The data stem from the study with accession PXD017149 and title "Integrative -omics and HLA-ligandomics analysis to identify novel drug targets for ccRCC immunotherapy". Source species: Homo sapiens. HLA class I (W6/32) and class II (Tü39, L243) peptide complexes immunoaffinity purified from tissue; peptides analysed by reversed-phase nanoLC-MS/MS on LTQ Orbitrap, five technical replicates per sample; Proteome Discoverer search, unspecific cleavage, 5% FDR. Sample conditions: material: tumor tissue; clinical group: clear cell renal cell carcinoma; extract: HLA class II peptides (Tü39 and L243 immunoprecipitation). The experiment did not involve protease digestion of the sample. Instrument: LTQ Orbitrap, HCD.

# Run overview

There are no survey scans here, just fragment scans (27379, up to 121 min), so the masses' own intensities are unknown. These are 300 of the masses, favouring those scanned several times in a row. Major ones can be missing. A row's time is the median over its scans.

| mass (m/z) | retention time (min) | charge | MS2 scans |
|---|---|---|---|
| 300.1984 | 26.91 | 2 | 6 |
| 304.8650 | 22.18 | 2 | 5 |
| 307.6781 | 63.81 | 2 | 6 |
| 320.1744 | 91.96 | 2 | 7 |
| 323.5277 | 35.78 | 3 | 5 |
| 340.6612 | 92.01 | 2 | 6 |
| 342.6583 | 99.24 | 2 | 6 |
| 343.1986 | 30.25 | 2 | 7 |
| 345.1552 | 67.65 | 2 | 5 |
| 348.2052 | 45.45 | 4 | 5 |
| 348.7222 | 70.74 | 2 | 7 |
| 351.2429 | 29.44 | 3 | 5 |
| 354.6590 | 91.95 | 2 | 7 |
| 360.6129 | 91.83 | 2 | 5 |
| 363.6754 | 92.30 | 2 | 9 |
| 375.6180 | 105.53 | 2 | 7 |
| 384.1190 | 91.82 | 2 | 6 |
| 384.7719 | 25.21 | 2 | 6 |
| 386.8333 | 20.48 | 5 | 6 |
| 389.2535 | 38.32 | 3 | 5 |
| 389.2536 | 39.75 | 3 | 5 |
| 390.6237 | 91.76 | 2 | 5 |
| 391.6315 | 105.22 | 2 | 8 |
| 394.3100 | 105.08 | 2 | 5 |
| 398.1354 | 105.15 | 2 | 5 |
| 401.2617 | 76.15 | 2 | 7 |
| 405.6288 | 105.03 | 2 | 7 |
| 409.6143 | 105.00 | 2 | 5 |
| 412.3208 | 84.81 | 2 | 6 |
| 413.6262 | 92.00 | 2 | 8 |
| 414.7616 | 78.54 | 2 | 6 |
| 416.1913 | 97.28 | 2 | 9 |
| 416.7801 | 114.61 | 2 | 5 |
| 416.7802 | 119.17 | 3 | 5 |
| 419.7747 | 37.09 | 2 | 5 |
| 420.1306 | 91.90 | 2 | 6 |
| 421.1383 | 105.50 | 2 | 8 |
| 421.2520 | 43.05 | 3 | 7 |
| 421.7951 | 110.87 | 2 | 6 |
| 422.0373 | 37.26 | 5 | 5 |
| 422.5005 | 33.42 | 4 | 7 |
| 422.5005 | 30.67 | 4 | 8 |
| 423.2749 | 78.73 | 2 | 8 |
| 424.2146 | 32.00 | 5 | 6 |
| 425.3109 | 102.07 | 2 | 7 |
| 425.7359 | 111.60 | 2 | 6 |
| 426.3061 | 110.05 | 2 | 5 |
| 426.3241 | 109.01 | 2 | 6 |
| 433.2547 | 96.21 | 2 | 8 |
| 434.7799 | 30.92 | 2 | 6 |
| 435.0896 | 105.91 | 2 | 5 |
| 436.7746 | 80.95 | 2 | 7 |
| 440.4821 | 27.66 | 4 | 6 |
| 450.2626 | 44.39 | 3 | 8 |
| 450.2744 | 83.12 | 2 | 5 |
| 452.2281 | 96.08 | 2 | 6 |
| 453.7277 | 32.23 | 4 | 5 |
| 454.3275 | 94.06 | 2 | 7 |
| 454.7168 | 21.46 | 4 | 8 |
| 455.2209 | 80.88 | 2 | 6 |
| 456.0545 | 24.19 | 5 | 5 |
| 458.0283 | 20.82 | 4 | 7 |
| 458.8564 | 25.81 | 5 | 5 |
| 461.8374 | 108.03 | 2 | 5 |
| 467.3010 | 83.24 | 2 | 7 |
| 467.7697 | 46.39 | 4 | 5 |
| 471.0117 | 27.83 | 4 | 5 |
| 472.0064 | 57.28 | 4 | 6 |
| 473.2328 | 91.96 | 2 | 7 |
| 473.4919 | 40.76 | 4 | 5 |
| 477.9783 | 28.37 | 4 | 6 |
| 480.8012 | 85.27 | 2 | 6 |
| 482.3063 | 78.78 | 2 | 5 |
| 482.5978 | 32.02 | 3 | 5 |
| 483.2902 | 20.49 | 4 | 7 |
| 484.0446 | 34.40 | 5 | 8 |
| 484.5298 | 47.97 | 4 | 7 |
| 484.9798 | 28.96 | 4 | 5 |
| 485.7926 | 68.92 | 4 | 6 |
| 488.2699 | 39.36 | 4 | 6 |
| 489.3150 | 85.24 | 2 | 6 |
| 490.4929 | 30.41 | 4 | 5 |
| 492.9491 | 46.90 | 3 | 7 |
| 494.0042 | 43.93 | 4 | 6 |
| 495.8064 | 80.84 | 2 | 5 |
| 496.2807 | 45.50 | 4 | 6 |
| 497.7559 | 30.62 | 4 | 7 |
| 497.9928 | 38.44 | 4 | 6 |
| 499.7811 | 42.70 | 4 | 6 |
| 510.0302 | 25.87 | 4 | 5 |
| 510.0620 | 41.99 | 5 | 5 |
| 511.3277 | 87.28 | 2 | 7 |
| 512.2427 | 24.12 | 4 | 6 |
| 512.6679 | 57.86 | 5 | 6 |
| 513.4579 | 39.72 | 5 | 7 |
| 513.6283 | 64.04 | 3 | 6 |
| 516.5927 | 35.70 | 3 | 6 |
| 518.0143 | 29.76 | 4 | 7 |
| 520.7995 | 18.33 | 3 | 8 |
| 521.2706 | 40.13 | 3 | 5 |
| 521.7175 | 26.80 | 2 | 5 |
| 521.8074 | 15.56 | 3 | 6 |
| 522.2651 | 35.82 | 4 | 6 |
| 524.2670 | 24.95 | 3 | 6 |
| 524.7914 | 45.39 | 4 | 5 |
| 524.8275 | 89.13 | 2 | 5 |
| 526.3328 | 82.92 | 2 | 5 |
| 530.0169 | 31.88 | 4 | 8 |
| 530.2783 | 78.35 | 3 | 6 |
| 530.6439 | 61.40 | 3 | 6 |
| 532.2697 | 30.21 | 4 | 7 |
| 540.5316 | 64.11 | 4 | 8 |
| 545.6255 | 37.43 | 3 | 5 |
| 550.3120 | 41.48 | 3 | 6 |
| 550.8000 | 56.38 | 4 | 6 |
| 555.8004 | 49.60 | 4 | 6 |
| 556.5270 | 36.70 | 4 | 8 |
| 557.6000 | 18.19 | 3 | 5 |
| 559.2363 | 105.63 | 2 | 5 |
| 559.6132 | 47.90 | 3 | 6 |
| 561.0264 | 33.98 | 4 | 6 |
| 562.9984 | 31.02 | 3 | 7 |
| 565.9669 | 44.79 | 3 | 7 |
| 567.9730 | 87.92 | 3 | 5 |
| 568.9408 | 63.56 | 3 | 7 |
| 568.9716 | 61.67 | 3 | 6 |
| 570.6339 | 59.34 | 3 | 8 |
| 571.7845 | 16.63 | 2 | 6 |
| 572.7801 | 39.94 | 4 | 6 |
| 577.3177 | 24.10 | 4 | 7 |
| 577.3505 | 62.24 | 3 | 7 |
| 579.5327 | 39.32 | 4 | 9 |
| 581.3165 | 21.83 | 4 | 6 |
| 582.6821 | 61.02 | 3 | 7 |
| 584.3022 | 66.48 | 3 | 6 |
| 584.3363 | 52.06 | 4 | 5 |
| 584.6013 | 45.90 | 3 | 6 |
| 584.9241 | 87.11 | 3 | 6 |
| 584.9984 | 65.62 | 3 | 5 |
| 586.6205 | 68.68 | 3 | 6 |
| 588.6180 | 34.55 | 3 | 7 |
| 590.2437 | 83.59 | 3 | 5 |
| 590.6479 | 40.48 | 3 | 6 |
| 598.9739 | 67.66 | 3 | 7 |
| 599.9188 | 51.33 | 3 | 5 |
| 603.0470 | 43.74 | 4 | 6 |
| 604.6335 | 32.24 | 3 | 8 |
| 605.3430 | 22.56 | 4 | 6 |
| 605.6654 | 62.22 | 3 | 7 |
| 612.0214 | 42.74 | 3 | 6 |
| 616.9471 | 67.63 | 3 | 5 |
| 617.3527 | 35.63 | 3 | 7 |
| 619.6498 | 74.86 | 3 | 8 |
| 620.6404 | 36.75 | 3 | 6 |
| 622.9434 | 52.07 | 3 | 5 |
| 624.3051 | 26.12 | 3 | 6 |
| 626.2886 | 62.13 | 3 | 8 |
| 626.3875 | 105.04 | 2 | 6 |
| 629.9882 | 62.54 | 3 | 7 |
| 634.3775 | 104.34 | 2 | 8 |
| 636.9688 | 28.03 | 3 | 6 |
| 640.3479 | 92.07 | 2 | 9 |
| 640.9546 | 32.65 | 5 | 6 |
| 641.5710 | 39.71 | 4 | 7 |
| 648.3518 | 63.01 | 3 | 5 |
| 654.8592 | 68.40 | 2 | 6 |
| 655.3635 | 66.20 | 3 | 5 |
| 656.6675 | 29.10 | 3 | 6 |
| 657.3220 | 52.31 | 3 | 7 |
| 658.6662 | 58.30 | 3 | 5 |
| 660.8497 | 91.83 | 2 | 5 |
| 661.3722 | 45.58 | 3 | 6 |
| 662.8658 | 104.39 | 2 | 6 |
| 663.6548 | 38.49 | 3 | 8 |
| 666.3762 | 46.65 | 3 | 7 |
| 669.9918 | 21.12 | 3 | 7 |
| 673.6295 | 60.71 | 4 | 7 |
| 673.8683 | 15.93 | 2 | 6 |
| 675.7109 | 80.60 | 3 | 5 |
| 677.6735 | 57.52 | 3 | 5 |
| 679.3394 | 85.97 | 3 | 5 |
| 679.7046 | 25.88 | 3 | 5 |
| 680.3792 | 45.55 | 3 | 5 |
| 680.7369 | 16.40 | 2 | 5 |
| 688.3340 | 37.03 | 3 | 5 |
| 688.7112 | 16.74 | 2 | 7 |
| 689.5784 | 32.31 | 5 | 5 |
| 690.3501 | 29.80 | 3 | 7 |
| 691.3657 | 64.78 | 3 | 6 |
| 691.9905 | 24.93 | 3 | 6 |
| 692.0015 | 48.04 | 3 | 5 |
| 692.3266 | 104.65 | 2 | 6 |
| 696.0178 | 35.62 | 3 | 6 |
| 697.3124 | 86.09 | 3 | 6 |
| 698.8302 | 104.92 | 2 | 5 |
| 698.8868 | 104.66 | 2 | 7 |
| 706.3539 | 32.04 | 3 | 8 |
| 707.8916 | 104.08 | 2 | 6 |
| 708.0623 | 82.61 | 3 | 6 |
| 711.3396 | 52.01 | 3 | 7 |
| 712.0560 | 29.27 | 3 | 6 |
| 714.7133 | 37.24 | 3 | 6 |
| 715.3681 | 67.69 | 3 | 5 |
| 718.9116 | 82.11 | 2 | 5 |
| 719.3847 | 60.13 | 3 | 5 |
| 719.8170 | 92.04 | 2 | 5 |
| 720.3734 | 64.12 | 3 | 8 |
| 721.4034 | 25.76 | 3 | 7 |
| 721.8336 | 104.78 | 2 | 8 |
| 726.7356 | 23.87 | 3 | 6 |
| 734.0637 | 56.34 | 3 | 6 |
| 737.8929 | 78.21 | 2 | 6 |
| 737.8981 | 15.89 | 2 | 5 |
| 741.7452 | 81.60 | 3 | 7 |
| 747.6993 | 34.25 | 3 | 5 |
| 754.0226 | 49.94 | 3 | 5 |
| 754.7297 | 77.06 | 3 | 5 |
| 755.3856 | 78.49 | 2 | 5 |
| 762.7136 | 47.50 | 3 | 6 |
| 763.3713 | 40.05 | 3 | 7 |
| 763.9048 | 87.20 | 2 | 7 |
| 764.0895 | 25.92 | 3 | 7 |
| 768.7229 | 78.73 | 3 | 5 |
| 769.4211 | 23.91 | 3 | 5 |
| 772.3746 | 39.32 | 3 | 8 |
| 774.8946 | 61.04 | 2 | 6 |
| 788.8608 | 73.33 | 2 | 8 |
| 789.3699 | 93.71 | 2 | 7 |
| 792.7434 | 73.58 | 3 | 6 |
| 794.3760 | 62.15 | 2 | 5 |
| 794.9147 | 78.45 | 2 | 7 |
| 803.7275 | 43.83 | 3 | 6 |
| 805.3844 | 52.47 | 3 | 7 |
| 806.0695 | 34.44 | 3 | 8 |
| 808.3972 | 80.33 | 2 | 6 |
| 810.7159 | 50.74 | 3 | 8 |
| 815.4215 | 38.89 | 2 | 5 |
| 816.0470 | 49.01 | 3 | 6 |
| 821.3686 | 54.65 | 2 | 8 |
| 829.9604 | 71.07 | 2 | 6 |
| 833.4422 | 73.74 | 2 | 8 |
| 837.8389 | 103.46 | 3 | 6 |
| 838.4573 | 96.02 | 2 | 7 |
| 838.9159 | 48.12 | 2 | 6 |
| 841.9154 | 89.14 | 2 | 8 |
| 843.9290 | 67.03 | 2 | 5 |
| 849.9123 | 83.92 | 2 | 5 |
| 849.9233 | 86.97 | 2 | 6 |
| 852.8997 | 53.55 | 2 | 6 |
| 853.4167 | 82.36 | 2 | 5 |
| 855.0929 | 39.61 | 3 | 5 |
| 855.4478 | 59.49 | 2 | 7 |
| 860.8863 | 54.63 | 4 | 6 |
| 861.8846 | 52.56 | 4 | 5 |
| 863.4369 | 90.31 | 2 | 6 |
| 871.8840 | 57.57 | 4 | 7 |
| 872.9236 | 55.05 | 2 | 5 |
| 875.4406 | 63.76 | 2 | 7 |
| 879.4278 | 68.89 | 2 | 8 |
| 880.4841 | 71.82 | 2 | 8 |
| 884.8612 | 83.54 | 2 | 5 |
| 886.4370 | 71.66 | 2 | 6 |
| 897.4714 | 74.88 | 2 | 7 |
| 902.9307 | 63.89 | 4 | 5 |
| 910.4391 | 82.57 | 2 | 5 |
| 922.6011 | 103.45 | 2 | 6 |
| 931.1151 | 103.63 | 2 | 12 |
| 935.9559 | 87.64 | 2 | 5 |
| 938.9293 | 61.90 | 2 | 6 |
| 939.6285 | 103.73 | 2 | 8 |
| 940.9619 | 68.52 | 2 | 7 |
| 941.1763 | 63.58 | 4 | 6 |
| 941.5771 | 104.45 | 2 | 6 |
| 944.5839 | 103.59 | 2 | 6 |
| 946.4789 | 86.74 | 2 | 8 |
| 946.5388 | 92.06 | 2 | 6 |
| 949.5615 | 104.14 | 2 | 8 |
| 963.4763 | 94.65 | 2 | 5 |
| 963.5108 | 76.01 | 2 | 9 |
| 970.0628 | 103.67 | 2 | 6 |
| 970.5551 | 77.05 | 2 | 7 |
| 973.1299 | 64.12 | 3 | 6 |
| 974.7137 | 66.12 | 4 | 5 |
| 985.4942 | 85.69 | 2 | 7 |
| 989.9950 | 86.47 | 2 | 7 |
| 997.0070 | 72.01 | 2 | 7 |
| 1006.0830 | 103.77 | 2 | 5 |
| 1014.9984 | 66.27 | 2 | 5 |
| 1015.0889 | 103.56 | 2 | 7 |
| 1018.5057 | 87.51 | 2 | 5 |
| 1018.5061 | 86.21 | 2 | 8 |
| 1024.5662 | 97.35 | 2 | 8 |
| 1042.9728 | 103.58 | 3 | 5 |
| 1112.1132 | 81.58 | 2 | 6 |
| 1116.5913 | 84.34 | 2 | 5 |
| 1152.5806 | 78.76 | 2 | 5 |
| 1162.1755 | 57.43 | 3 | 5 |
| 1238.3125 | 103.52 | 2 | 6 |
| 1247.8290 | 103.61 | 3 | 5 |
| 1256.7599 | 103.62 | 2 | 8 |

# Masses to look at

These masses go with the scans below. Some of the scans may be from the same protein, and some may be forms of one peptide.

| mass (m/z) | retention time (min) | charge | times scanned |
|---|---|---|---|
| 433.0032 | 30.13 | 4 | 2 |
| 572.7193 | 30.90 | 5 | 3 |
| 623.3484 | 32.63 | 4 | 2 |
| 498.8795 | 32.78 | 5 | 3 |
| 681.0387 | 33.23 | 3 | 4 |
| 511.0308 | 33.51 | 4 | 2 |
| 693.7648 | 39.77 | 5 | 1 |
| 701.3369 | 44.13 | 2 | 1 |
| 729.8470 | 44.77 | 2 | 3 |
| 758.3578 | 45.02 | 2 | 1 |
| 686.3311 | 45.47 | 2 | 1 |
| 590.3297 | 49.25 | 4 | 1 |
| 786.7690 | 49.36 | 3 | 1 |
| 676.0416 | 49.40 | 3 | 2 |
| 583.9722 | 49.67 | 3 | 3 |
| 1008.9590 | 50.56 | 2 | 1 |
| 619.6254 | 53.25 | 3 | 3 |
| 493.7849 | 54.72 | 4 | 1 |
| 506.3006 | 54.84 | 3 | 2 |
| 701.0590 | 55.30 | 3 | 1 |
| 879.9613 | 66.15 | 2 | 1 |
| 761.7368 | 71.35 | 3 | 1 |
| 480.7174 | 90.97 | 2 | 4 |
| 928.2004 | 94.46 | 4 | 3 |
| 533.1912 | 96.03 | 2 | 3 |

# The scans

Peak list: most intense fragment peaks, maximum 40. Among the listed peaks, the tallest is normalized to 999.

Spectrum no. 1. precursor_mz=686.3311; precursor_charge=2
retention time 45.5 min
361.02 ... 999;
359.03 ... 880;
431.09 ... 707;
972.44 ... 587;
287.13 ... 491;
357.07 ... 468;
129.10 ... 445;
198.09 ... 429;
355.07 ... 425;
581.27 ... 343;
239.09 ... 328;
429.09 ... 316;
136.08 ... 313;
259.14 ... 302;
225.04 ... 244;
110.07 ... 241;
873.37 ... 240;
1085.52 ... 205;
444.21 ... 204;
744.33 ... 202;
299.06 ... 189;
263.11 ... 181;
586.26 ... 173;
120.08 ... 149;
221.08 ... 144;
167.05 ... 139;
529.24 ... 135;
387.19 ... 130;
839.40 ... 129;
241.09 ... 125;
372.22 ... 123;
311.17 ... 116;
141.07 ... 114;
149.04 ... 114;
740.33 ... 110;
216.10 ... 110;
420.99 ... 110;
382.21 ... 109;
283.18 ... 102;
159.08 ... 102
Labelled peaks:
387.19 → y4
444.21 → y5 +G
581.27 → y6 +H
744.33 → y7 +Y
873.37 → y8 +E
972.44 → y9 +V
1085.52 → y10 +I
159.08 → b2 +GT
216.10 → b3 +G
287.13 → b4 +A
141.07 → b2-18
198.09 → b3-18
382.21 → b5-18
259.14 → a4
311.17 → internal-GPGV
529.24 → internal-VEYH
110.07 → imm H
136.08 → imm Y
Likeliest peptide: GTGAIVEYHGPGVD (99%)

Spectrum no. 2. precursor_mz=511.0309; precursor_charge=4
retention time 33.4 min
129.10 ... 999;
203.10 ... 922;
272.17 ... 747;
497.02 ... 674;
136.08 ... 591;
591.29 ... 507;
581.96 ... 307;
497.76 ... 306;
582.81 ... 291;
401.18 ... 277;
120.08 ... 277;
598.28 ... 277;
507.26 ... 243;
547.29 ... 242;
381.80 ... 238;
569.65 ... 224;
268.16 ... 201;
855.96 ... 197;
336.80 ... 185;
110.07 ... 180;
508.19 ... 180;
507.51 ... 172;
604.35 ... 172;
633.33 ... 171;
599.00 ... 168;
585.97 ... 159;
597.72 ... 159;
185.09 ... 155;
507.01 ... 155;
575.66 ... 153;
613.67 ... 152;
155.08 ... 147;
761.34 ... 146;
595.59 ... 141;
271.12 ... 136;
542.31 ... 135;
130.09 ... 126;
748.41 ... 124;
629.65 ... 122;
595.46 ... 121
Labelled peaks:
203.10 → y2 +PS
575.66 → b16^3
613.67 → b17^3 +N
185.09 → y2-18
110.07 → imm H
120.08 → imm F
Likeliest peptide: KPGIVFITKRGHSVCTNPS (60%)

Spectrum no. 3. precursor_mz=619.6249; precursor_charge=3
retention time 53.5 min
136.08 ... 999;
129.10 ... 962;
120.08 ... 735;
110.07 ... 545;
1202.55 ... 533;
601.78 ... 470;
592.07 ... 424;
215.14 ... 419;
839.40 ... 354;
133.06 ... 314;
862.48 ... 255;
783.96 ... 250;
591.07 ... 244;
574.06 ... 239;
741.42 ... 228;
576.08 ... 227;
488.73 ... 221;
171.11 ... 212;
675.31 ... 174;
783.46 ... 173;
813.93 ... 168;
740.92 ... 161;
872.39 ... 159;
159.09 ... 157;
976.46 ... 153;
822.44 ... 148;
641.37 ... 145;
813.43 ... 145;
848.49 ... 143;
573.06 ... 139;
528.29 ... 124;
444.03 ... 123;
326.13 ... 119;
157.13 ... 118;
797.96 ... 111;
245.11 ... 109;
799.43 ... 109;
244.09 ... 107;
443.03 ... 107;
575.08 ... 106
Labelled peaks:
245.11 → y2 +PE
839.40 → y7
976.46 → y8 +H
488.73 → y8^2
1202.55 → y10 +PE
601.78 → y10^2
675.31 → y11^2 +F
872.39 → y15^2
171.11 → b2 +IG
110.07 → imm H
120.08 → imm F
136.08 → imm Y
Likeliest peptide: IGSSYFPEHGYFRAPE (90%)

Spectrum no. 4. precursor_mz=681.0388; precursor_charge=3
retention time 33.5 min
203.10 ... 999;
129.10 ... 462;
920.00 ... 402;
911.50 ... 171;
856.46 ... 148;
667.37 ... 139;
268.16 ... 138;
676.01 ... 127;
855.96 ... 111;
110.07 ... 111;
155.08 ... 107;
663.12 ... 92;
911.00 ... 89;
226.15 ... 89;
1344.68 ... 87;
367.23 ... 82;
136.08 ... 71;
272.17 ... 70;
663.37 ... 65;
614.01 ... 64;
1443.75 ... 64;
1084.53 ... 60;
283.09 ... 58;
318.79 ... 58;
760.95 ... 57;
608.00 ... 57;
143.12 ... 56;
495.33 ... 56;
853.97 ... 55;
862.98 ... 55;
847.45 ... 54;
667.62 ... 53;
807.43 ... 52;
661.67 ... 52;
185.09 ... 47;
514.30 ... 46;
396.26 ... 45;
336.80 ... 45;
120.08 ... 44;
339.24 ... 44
Labelled peaks:
203.10 → y2 +PS
226.15 → b2 +KP
396.26 → b4 +GI
495.33 → b5 +V
760.95 → b14^2
862.98 → b16^2 +CT
920.00 → b17^2 +N
185.09 → y2-18
853.97 → b16-18^2
911.00 → b17-18^2
911.50 → b17-17^2
155.08 → internal-PG
268.16 → internal-PGI
367.23 → internal-PGIV
514.30 → internal-PGIVF
110.07 → imm H
120.08 → imm F
Likeliest peptide: KPGIVFITKRGHSVCTNPS (90%)

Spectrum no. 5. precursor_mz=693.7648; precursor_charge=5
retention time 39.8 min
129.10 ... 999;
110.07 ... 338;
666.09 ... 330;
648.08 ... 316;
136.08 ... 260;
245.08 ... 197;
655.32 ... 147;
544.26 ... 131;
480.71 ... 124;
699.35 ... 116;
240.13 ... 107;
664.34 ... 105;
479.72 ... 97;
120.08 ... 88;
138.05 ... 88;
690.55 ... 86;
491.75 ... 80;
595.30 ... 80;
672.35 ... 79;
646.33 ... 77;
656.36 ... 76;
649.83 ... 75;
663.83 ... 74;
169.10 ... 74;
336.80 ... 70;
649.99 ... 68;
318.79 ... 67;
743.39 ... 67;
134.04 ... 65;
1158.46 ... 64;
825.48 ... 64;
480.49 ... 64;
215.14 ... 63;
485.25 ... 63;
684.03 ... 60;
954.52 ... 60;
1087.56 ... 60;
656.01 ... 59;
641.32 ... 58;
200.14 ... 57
Labelled peaks: -
Likeliest peptide: none found

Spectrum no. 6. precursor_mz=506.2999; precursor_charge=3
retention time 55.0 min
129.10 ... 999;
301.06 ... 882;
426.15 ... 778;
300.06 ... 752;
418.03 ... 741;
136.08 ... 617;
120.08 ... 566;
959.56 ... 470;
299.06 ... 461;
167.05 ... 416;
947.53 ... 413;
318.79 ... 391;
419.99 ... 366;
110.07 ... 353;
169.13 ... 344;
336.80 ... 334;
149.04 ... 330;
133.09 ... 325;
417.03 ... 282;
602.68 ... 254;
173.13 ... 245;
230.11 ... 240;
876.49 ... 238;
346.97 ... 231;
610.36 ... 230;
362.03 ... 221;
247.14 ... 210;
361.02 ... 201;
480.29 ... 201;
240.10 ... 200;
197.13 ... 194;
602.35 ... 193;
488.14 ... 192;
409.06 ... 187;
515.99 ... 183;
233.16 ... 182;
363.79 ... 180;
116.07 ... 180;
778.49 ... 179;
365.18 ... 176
Labelled peaks:
876.49 → y8
947.53 → y9 +A
173.13 → a2
120.08 → imm F
Likeliest peptide: VTQLKAGSFLRIPS (60%)

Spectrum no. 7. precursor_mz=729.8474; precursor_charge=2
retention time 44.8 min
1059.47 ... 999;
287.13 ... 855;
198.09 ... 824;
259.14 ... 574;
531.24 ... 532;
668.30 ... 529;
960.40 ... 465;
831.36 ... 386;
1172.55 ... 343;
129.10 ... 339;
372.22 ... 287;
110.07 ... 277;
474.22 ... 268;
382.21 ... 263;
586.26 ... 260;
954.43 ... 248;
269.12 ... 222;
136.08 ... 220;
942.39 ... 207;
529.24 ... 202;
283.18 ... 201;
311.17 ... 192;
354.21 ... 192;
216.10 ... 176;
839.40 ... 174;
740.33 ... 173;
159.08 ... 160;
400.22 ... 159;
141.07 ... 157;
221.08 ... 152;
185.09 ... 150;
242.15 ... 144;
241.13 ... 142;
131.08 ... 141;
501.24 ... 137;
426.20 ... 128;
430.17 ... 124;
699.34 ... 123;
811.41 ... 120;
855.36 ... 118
Against scan 1, the neutral mass is about 87.03 Da heavier. The peaks in common include scan 1's b2, b3 and b4. Shifted by that mass: scan 1's y4 to 474.22 (y5 here), y5 to 531.24 (y6 here), y6 to 668.30 (y7 here), y7 to 831.36 (y8 here), y8 to 960.40 (y9 here).
Labelled peaks:
221.08 → y2 +DS
474.22 → y5 +PGV
531.24 → y6 +G
668.30 → y7 +H
831.36 → y8 +Y
960.40 → y9 +E
1059.47 → y10 +V
1172.55 → y11 +I
159.08 → b2 +GT
216.10 → b3 +G
287.13 → b4 +A
400.22 → b5 +I
942.39 → y9-18
141.07 → b2-18
198.09 → b3-18
269.12 → b4-18
382.21 → b5-18
131.08 → a2
259.14 → a4
372.22 → a5
242.15 → internal-GAI
311.17 → internal-GPGV
430.17 → internal-EYH
529.24 → internal-VEYH
110.07 → imm H
136.08 → imm Y
Likeliest peptide: GTGAIVEYHGPGVDS (99%)

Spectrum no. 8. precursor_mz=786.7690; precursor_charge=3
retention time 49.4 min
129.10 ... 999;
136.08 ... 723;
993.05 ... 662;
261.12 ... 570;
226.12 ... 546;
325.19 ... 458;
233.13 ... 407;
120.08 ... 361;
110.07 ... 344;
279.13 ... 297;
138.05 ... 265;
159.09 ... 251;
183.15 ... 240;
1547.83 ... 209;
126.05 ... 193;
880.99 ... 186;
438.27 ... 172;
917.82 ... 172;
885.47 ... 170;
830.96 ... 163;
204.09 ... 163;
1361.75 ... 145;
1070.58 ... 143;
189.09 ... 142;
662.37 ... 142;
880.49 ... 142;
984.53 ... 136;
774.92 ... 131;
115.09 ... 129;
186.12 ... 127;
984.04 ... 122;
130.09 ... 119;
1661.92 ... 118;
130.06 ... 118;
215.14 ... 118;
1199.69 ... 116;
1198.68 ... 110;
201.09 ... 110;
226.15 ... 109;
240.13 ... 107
Labelled peaks:
1070.58 → y9
1198.68 → y10 +K
1361.75 → y11 +Y
1547.83 → y12 +W
830.96 → y13^2 +I
880.49 → y14^2 +V
993.05 → y16^2 +PQ
662.37 → y16^3
261.12 → b2 +YP
129.10 → y1-18
130.09 → y1-17
984.04 → y16-18^2
984.53 → y16-17^2
233.13 → a2
325.19 → internal-PQV
438.27 → internal-IPQV
136.08 → imm Y
159.09 → imm W
880.99 → y14^2 13C
1199.69 → y10 13C
Likeliest peptide: YPIPQVIWYKNGRPLKEEK (90%)

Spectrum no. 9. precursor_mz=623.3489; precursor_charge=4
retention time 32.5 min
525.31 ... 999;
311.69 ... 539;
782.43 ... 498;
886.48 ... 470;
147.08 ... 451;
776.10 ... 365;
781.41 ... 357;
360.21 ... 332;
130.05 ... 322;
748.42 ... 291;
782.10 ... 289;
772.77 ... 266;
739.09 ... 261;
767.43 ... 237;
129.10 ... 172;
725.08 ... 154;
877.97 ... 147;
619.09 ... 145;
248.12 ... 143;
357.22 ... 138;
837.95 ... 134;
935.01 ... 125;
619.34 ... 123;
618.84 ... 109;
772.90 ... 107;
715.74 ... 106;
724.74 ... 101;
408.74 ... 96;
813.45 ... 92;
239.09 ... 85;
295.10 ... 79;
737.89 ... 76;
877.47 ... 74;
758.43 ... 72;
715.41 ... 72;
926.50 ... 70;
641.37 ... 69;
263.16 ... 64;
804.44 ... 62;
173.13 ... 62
Labelled peaks:
147.08 → y1 +Q
248.12 → y2 +T
737.89 → y15^2
781.41 → y16^2 +S
837.95 → y17^2 +I
886.48 → y18^2 +P
935.01 → y19^2 +P
357.22 → b3 +SLR
525.31 → b5 +PA
263.16 → b5^2
311.69 → b6^2 +P
360.21 → b7^2 +P
408.74 → b8^2 +P
724.74 → b22^3
748.42 → b23^3 +A
782.10 → b24^3 +T
130.05 → y1-17
772.90 → y16-17^2
877.47 → y18-18^2
877.97 → y18-17^2
926.50 → y19-17^2
173.13 → a2
618.84 → p-18^4
619.09 → p-17^4
619.34 → p-17^4 13C
725.08 → b22^3 13C
782.43 → b24^3 13C
Likeliest peptide: SLRPAPPPISGGGYRARPAKAAATQ (90%)

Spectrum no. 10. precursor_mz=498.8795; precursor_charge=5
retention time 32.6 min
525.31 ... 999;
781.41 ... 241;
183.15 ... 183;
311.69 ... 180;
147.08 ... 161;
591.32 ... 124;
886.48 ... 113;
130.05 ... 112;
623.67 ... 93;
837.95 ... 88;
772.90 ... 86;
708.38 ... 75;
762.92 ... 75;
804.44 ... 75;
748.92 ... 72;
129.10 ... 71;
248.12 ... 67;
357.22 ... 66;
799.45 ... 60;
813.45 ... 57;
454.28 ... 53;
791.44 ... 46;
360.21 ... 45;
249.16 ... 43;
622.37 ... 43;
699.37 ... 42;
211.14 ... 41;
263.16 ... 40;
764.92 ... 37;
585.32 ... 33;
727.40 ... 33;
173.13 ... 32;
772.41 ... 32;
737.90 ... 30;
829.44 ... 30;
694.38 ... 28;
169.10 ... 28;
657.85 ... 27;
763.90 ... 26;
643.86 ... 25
Same neutral mass as scan 9, at another charge and at about the same time. The peaks in common include scan 9's b6^2, b7^2, y1, y2, y15^2, y16^2, y17^2 and y18^2.
Labelled peaks:
147.08 → y1 +Q
248.12 → y2 +T
737.90 → y15^2
781.41 → y16^2 +S
837.95 → y17^2 +I
886.48 → y18^2 +P
591.32 → y18^3
623.67 → y19^3 +P
357.22 → b3 +SLR
454.28 → b4 +P
525.31 → b5 +A
263.16 → b5^2
622.37 → b6 +P
311.69 → b6^2
360.21 → b7^2 +P
130.05 → y1-17
643.86 → y12-17^2
772.41 → y16-18^2
772.90 → y16-17^2
829.44 → y17-17^2
799.45 → b8-17
585.32 → b13-18^2
173.13 → a2
169.10 → internal-PA
183.15 → internal-PI-28
211.14 → internal-PI
Likeliest peptide: SLRPAPPPISGGGYRARPAKAAATQ (90%)

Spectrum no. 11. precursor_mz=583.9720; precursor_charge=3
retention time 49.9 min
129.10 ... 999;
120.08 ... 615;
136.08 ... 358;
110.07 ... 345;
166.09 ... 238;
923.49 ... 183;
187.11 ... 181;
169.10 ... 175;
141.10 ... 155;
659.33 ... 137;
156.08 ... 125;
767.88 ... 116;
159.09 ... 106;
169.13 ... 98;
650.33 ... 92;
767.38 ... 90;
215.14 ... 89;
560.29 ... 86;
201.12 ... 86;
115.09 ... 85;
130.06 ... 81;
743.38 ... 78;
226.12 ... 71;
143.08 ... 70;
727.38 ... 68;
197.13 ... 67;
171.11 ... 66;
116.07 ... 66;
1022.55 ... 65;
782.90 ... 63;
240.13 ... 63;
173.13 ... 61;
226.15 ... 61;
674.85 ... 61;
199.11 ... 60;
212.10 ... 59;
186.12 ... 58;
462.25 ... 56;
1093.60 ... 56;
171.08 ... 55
Labelled peaks:
923.49 → y8
462.25 → y8^2
1022.55 → y9 +V
1093.60 → y10 +A
727.38 → y14^2
560.29 → y16^3 +PQ
169.10 → b2 +AP
782.90 → y15-17^2
141.10 → a2
120.08 → imm F
Likeliest peptide: APQGTAMAVSTFRKLDG (90%)

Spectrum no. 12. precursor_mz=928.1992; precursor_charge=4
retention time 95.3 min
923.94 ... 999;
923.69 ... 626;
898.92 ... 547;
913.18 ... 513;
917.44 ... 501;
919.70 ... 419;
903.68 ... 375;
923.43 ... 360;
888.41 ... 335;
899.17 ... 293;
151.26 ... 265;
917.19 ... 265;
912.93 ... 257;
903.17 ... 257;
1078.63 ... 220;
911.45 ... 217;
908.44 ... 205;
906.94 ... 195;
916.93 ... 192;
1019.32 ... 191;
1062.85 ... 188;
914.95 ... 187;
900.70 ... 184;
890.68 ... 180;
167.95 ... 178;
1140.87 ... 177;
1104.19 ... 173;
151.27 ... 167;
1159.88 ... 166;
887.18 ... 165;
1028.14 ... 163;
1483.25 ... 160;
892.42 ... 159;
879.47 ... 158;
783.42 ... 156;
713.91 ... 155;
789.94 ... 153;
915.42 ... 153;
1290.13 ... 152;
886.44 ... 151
Labelled peaks: -
Likeliest peptide: not identified

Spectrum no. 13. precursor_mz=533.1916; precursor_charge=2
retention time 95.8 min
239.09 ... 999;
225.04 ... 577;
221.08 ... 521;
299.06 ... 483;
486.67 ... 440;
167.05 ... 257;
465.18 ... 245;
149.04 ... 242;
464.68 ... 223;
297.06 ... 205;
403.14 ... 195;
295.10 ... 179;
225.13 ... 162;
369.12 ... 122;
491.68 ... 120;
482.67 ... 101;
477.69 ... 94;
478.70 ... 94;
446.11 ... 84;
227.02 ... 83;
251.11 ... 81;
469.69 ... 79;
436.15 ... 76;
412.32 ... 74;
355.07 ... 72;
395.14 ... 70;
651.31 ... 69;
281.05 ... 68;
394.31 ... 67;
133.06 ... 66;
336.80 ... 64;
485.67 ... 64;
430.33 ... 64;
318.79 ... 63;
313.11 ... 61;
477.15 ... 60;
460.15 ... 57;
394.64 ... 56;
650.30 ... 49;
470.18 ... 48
Labelled peaks: -
Likeliest peptide: unknown

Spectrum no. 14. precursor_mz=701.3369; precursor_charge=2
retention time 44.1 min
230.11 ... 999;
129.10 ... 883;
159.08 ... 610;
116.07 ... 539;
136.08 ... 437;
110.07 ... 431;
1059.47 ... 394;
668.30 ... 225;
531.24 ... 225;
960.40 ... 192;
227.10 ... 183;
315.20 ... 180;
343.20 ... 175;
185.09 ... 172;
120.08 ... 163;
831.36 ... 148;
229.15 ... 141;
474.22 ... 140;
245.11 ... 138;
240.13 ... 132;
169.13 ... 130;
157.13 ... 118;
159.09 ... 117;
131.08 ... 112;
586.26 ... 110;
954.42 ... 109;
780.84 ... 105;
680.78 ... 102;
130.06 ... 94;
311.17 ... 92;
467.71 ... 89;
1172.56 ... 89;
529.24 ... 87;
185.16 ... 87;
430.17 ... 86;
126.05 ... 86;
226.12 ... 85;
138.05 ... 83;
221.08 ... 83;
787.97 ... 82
Against scan 7, this peptide measures about 57.02 Da lighter. The peaks in common include scan 7's y2, y5, y6, y7, y8, y9, y10 and y11. Moved by the same mass: that scan's b3 to 159.08 (b2 here), b4 to 230.11 (b3 here), b5 to 343.20 (b4 here).
Labelled peaks:
221.08 → y2 +DS
474.22 → y5 +PGV
531.24 → y6 +G
668.30 → y7 +H
831.36 → y8 +Y
960.40 → y9 +E
1059.47 → y10 +V
1172.56 → y11 +I
159.08 → b2 +TG
230.11 → b3 +A
343.20 → b4 +I
131.08 → a2
315.20 → a4
311.17 → internal-GPGV
430.17 → internal-EYH
529.24 → internal-VEYH
110.07 → imm H
136.08 → imm Y
Likeliest peptide: TGAIVEYHGPGVDS (99%)

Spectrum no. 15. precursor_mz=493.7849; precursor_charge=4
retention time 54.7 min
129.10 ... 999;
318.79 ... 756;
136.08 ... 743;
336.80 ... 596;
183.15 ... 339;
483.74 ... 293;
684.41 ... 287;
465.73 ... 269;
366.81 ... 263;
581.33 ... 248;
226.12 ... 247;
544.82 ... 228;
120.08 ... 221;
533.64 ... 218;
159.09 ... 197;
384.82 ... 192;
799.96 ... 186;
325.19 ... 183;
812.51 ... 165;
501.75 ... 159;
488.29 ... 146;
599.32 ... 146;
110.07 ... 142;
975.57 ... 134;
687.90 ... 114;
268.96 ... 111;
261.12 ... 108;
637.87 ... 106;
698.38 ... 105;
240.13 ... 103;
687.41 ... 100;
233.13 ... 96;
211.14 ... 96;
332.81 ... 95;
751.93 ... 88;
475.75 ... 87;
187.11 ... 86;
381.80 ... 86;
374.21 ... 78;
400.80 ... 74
Relative to scan 8, the neutral mass is about 386.17 Da lighter. The peaks in common include scan 8's b2. Moved by the same mass, divided by the ion's charge: that scan's y9 to 684.41 (y6 here), y10 to 812.51 (y7 here), y11 to 975.57 (y8 here), y13^2 to 637.87 (y10^2 here), y14^2 to 687.41 (y11^2 here).
Labelled peaks:
684.41 → y6
812.51 → y7 +K
975.57 → y8 +Y
488.29 → y8^2
581.33 → y9^2 +W
637.87 → y10^2 +I
687.41 → y11^2 +V
799.96 → y13^2 +PQ
533.64 → y13^3
261.12 → b2 +YP
374.21 → b3 +I
599.32 → b5 +PQ
698.38 → b6 +V
129.10 → y1-18
233.13 → a2
325.19 → internal-PQV
136.08 → imm Y
159.09 → imm W
687.90 → y11^2 13C
Likeliest peptide: YPIPQVIWYKNGRPLK (99%)

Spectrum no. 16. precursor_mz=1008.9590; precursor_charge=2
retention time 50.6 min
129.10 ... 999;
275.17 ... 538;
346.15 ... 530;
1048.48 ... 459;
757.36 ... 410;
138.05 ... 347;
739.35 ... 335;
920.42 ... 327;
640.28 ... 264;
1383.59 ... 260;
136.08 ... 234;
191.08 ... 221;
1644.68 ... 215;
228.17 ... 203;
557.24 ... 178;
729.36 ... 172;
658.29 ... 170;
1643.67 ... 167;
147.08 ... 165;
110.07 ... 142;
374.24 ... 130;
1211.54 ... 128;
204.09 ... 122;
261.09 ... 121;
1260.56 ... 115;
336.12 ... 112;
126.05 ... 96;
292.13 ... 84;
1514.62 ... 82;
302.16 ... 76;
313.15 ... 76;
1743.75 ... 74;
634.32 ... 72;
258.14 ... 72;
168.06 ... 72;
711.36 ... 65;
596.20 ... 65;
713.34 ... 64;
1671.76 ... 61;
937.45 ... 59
Labelled peaks:
147.08 → y1 +Q
275.17 → y2 +K
374.24 → y3 +V
634.32 → y5 +ME
1260.56 → y10
1671.76 → y14
346.15 → b3 +[-17.0265]-QPH
557.24 → b5 +PN
658.29 → b6 +T
757.36 → b7 +V
920.42 → b8 +Y
1048.48 → b9 +Q
1211.54 → b10 +Y
1383.59 → b12 +GD
1514.62 → b13 +M
1643.67 → b14 +E
258.14 → y2-17
191.08 → b2-18
640.28 → b6-18
739.35 → b7-18
729.36 → a7
228.17 → internal-VK
261.09 → internal-ME
292.13 → internal-YQ
313.15 → internal-PNT
336.12 → internal-YGD
110.07 → imm H
136.08 → imm Y
1644.68 → b14 13C
Likeliest peptide: [-17.0265]-QPHPNTVYQYGDMEVKQ (99%)

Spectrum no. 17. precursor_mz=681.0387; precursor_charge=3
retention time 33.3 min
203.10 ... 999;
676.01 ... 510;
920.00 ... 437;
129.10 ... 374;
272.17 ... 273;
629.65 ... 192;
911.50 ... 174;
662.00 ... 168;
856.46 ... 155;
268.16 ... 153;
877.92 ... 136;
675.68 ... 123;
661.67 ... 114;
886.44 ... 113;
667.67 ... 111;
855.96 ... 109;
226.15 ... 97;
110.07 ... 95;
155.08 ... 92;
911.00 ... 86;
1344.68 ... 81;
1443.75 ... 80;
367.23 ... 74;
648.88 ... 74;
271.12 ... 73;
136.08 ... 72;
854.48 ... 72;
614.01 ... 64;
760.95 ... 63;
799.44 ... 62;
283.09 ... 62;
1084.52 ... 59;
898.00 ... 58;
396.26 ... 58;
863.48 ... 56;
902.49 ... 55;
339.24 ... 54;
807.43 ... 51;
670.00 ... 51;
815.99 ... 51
The same precursor as scan 4 and at about the same time. The peaks in common include scan 4's b2, b4, b14^2, b17^2 and y2.
Labelled peaks:
203.10 → y2 +PS
226.15 → b2 +KP
396.26 → b4 +GI
760.95 → b14^2
920.00 → b17^2 +CTN
911.00 → b17-18^2
911.50 → b17-17^2
268.16 → internal-PGI
367.23 → internal-PGIV
110.07 → imm H
Likeliest peptide: KPGIVFITKRGHSVCTNPS (60%)

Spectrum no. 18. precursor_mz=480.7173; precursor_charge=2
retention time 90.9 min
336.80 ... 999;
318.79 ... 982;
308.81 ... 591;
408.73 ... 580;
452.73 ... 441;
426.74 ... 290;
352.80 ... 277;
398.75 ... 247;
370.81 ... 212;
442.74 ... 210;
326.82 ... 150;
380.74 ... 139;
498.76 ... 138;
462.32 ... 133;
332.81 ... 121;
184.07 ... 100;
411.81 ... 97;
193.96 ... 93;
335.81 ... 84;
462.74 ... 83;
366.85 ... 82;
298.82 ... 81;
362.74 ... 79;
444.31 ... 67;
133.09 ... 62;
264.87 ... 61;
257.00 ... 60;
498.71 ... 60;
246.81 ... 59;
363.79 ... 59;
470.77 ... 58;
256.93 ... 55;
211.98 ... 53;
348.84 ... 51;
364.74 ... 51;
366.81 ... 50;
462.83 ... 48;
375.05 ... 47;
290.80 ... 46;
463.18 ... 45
Labelled peaks: -
Likeliest peptide: no confident match

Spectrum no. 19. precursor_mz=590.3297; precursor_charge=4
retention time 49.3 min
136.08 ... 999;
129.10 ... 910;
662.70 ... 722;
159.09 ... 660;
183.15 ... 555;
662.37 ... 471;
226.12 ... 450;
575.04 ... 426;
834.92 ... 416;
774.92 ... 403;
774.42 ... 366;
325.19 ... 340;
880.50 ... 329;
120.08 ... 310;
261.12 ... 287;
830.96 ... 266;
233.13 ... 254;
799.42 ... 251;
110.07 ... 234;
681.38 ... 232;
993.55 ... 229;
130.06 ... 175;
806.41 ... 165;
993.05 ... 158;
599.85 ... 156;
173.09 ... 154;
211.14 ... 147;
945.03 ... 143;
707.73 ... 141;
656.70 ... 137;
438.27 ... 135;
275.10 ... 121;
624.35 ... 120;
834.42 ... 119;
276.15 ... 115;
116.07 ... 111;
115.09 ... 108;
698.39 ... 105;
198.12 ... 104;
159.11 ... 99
The same neutral mass as scan 8, in a different charge state and at about the same time. The peaks in common include that scan's b2, y13^2, y14^2, y16^2 and y16^3.
Labelled peaks:
276.15 → y2 +EK
599.85 → y10^2
681.38 → y11^2 +Y
774.42 → y12^2 +W
830.96 → y13^2 +I
880.50 → y14^2 +V
993.05 → y16^2 +PQ
662.37 → y16^3
261.12 → b2 +YP
698.39 → b6
129.10 → y1-18
233.13 → a2
325.19 → internal-PQV
438.27 → internal-IPQV
624.35 → internal-PQVIW
136.08 → imm Y
159.09 → imm W
662.70 → y16^3 13C
774.92 → y12^2 13C
993.55 → y16^2 13C
Likeliest peptide: YPIPQVIWYKNGRPLKEEK (90%)

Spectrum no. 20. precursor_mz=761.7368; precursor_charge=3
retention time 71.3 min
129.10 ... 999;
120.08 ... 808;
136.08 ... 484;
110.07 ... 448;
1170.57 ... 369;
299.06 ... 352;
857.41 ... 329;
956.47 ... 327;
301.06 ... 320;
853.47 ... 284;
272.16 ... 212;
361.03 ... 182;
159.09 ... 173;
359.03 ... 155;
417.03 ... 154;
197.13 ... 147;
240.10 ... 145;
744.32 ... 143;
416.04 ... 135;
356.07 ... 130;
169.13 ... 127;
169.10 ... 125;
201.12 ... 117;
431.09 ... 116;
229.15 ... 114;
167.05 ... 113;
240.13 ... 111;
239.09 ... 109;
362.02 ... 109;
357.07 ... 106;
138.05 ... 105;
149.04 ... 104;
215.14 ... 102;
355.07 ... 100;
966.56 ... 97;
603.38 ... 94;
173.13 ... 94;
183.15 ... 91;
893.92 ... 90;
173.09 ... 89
Labelled peaks:
603.38 → y5
853.47 → y7 +SY
966.56 → y8 +L
744.32 → b6
857.41 → b7 +L
956.47 → b8 +V
1170.57 → b10 +VD
129.10 → y1-18
173.09 → y3-17^2
240.10 → b2-18
120.08 → imm F
136.08 → imm Y
Likeliest peptide: [+42.0106]-SQSNRELVVDFLSYKLSQK (90%)

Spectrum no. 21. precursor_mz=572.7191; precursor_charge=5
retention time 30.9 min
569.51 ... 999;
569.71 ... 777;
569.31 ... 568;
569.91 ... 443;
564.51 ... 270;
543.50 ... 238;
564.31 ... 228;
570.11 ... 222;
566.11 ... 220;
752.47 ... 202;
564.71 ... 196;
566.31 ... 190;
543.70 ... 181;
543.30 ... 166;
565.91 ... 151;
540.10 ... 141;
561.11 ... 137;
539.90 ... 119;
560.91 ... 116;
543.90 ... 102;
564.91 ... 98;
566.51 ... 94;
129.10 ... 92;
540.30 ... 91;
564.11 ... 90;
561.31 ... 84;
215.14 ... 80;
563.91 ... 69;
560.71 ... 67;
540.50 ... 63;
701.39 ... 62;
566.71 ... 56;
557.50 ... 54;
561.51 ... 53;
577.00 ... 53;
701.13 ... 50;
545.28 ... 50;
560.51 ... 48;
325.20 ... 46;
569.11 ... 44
Labelled peaks:
577.00 → y13^3
569.11 → p-18^5
569.31 → p-17^5
569.51 → p-17^5 13C
569.71 → p-17^5 13C2
569.91 → p-17^5 13C3
Likeliest peptide: RNTTGTGRMRHLKIVYRRFRHGF (60%)

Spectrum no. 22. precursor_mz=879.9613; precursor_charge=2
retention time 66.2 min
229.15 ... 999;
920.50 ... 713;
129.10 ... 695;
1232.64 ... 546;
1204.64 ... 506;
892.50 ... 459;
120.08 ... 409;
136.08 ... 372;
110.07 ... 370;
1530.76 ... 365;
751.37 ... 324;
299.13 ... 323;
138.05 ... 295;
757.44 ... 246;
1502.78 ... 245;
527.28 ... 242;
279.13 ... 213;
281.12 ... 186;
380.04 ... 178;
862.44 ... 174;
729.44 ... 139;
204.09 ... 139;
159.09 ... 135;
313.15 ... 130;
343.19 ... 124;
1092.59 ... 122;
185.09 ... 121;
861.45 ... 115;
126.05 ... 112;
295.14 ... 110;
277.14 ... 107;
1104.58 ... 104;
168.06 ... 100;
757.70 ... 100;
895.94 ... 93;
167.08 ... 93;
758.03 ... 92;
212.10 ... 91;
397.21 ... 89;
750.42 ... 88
Labelled peaks:
229.15 → y2 +PL
527.28 → y5 +PSN
757.44 → b6
920.50 → b7 +Y
1104.58 → b9 +PS
1232.64 → b10 +Q
1530.76 → b13 +PSN
729.44 → a6
892.50 → a7
1204.64 → a10
1502.78 → a13
281.12 → internal-PSN-18
295.14 → internal-PSQ-18
299.13 → internal-PSN
313.15 → internal-PSQ
136.08 → imm Y
159.09 → imm W
Likeliest peptide: WRSLTLYPSQPSNPL (90%)

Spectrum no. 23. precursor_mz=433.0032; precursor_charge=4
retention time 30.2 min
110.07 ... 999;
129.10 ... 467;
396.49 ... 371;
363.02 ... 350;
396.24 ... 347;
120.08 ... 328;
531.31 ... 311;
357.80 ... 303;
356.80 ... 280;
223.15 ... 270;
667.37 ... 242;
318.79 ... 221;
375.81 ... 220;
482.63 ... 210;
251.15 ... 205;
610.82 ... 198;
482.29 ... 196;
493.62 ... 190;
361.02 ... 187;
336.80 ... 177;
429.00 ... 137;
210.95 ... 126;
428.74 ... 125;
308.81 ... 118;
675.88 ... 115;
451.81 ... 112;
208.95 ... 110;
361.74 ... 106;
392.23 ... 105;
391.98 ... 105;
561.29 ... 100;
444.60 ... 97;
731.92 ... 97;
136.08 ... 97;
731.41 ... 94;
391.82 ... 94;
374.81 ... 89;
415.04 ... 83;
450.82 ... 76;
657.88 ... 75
Labelled peaks:
675.88 → y10^2
493.62 → y11^3 +K
531.31 → y12^3 +L
251.15 → b2 +HL
561.29 → y8-17^2
610.82 → y9-17^2
667.37 → y10-17^2
731.41 → y11-17^2
223.15 → a2
428.74 → p-17^4
110.07 → imm H
120.08 → imm F
136.08 → imm Y
429.00 → p-17^4 13C
731.92 → y11-17^2 13C
Likeliest peptide: HLKIVYRRFRHGF (90%)

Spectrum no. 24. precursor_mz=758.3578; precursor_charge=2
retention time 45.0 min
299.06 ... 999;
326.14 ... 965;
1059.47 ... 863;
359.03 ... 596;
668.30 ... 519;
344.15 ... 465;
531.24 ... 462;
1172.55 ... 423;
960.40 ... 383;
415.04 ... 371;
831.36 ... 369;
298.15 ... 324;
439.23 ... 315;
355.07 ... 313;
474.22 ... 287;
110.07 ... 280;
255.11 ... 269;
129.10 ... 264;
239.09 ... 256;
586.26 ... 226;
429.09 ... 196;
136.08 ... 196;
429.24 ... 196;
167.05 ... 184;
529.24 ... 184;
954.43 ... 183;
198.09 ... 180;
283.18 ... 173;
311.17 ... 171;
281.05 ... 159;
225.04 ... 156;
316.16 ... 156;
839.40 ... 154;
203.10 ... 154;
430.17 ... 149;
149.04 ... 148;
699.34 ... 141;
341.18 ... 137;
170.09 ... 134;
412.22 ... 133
Relative to scan 7, the neutral mass is about 57.02 Da heavier. The peaks in common include scan 7's y5, y6, y7, y8, y9, y10 and y11. Moved by the same mass: that scan's b4 to 344.15 (b5 here).
Labelled peaks:
474.22 → y5
531.24 → y6 +G
668.30 → y7 +H
831.36 → y8 +Y
960.40 → y9 +E
1059.47 → y10 +V
1172.55 → y11 +I
344.15 → b5
198.09 → b3-18
255.11 → b4-18
326.14 → b5-18
439.23 → b6-18
316.16 → a5
311.17 → internal-GPGV
430.17 → internal-EYH
529.24 → internal-VEYH
110.07 → imm H
136.08 → imm Y
Likeliest peptide: GGTGAIVEYHGPGVDS (90%)

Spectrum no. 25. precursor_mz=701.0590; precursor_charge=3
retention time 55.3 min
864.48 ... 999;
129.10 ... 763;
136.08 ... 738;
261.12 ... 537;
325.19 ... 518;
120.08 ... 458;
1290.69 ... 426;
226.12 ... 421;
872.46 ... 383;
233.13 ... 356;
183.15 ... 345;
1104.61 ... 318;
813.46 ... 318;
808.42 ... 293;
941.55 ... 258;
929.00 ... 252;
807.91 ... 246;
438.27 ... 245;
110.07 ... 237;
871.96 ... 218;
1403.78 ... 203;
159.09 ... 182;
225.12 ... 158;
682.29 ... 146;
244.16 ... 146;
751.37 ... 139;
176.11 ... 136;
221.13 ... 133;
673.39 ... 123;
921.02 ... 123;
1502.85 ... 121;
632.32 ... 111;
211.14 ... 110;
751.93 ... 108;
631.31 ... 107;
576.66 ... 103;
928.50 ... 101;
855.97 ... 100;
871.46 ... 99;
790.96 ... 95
Compared with scan 15, the neutral mass is about 129.04 Da heavier. The peaks in common include that scan's b2. Moved by the same mass, divided by the ion's charge: that scan's y6 to 813.46 (y7 here), y7 to 941.55 (y8 here), y8 to 1104.61 (y9 here), y11^2 to 751.93 (y12^2 here), y13^2 to 864.48 (y14^2 here).
Labelled peaks:
813.46 → y7
941.55 → y8 +K
1104.61 → y9 +Y
1290.69 → y10 +W
1403.78 → y11 +I
1502.85 → y12 +V
751.93 → y12^2
864.48 → y14^2 +PQ
576.66 → y14^3
921.02 → y15^2 +I
261.12 → b2 +YP
855.97 → y14-17^2
233.13 → a2
183.15 → internal-PI-28
211.14 → internal-PI
226.12 → internal-PQ
325.19 → internal-PQV
438.27 → internal-IPQV
136.08 → imm Y
159.09 → imm W
Likeliest peptide: YPIPQVIWYKNGRPLKE (99%)

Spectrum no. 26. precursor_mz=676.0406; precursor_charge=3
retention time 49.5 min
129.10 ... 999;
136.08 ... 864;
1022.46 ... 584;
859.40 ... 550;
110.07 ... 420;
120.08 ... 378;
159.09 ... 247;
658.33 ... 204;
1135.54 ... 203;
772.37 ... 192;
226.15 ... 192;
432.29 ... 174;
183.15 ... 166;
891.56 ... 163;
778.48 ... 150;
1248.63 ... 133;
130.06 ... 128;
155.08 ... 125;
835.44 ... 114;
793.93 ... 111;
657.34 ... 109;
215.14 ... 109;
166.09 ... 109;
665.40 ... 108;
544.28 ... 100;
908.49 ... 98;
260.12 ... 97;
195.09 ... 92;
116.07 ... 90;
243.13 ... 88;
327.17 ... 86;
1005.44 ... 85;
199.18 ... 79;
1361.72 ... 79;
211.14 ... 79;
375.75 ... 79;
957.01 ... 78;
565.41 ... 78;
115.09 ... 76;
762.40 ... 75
Labelled peaks:
260.12 → y3 +PSG
544.28 → y5 +QR
658.33 → y6 +N
772.37 → y7 +N
859.40 → y8 +S
1022.46 → y9 +Y
1135.54 → y10 +I
1248.63 → y11 +L
1361.72 → y12 +L
793.93 → y14^2 +PK
908.49 → y17^2 +GTA
957.01 → y18^2 +P
211.14 → b2 +LP
665.40 → b7
778.48 → b8 +L
891.56 → b9 +L
1005.44 → y9-17
183.15 → a2
155.08 → internal-PG
226.15 → internal-PK
327.17 → internal-PGTA
565.41 → internal-PKLLI
136.08 → imm Y
Likeliest peptide: LPGTAPKLLIYSNNQRPSG (99%)

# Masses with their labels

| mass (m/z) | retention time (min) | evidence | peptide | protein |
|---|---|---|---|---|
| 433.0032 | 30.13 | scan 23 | HLKIVYRRFRHGF | RPL37 |
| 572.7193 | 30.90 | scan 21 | RNTTGTGRMRHLKIVYRRFRHGF (uncertain) | RPL37, if the peptide is right |
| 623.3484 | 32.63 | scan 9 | SLRPAPPPISGGGYRARPAKAAATQ | - |
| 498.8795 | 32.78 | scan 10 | SLRPAPPPISGGGYRARPAKAAATQ | - |
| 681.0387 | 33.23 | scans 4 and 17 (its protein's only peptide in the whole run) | KPGIVFITKRGHSVCTNPS | CCL14 (rests on one peptide) |
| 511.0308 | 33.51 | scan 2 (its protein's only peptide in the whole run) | KPGIVFITKRGHSVCTNPS (uncertain) | CCL14, if the peptide is right (rests on one peptide) |
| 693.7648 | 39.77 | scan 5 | unknown | - |
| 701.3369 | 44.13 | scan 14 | TGAIVEYHGPGVDS | ACO2 |
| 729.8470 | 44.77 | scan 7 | GTGAIVEYHGPGVDS | ACO2 |
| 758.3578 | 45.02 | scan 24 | GGTGAIVEYHGPGVDS | ACO2 |
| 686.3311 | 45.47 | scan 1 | GTGAIVEYHGPGVD | ACO2 |
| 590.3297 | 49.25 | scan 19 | YPIPQVIWYKNGRPLKEEK | MCAM |
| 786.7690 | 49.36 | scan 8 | YPIPQVIWYKNGRPLKEEK | MCAM |
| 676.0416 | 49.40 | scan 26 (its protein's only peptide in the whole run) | LPGTAPKLLIYSNNQRPSG | IGLV1-44 (or a close relative) (rests on one peptide) |
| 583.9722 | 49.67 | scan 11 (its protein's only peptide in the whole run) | APQGTAMAVSTFRKLDG | C8G (rests on one peptide) |
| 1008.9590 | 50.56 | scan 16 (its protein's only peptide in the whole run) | [-17.0265]-QPHPNTVYQYGDMEVKQ | STMN3 (rests on one peptide) |
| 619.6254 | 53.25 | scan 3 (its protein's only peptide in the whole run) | IGSSYFPEHGYFRAPE | MMRN2 (rests on one peptide) |
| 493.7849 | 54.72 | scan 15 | YPIPQVIWYKNGRPLK | MCAM |
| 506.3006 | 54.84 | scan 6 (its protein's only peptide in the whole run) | VTQLKAGSFLRIPS (uncertain) | LGI4, if the peptide is right (rests on one peptide) |
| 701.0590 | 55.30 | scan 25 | YPIPQVIWYKNGRPLKE | MCAM |
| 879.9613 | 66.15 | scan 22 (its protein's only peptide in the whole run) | WRSLTLYPSQPSNPL | SIGLEC7 (rests on one peptide) |
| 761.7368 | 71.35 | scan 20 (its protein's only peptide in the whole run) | [+42.0106]-SQSNRELVVDFLSYKLSQK | BCL2L1 (rests on one peptide) |
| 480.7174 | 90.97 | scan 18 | unknown | - |
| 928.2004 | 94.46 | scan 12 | unknown | - |
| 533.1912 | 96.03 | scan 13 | unknown | - |

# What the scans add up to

- Scans 1, 7, 14 and 24: 4 peptides of Aconitate hydratase, mitochondrial (ACO2, Q99798). These scans cover residues 259-274 of its 780 residues.
- Scans 8, 15, 19 and 25: 3 peptides of Cell surface glycoprotein MUC18 (MCAM, P43121). These scans cover residues 167-185 of its 646 residues.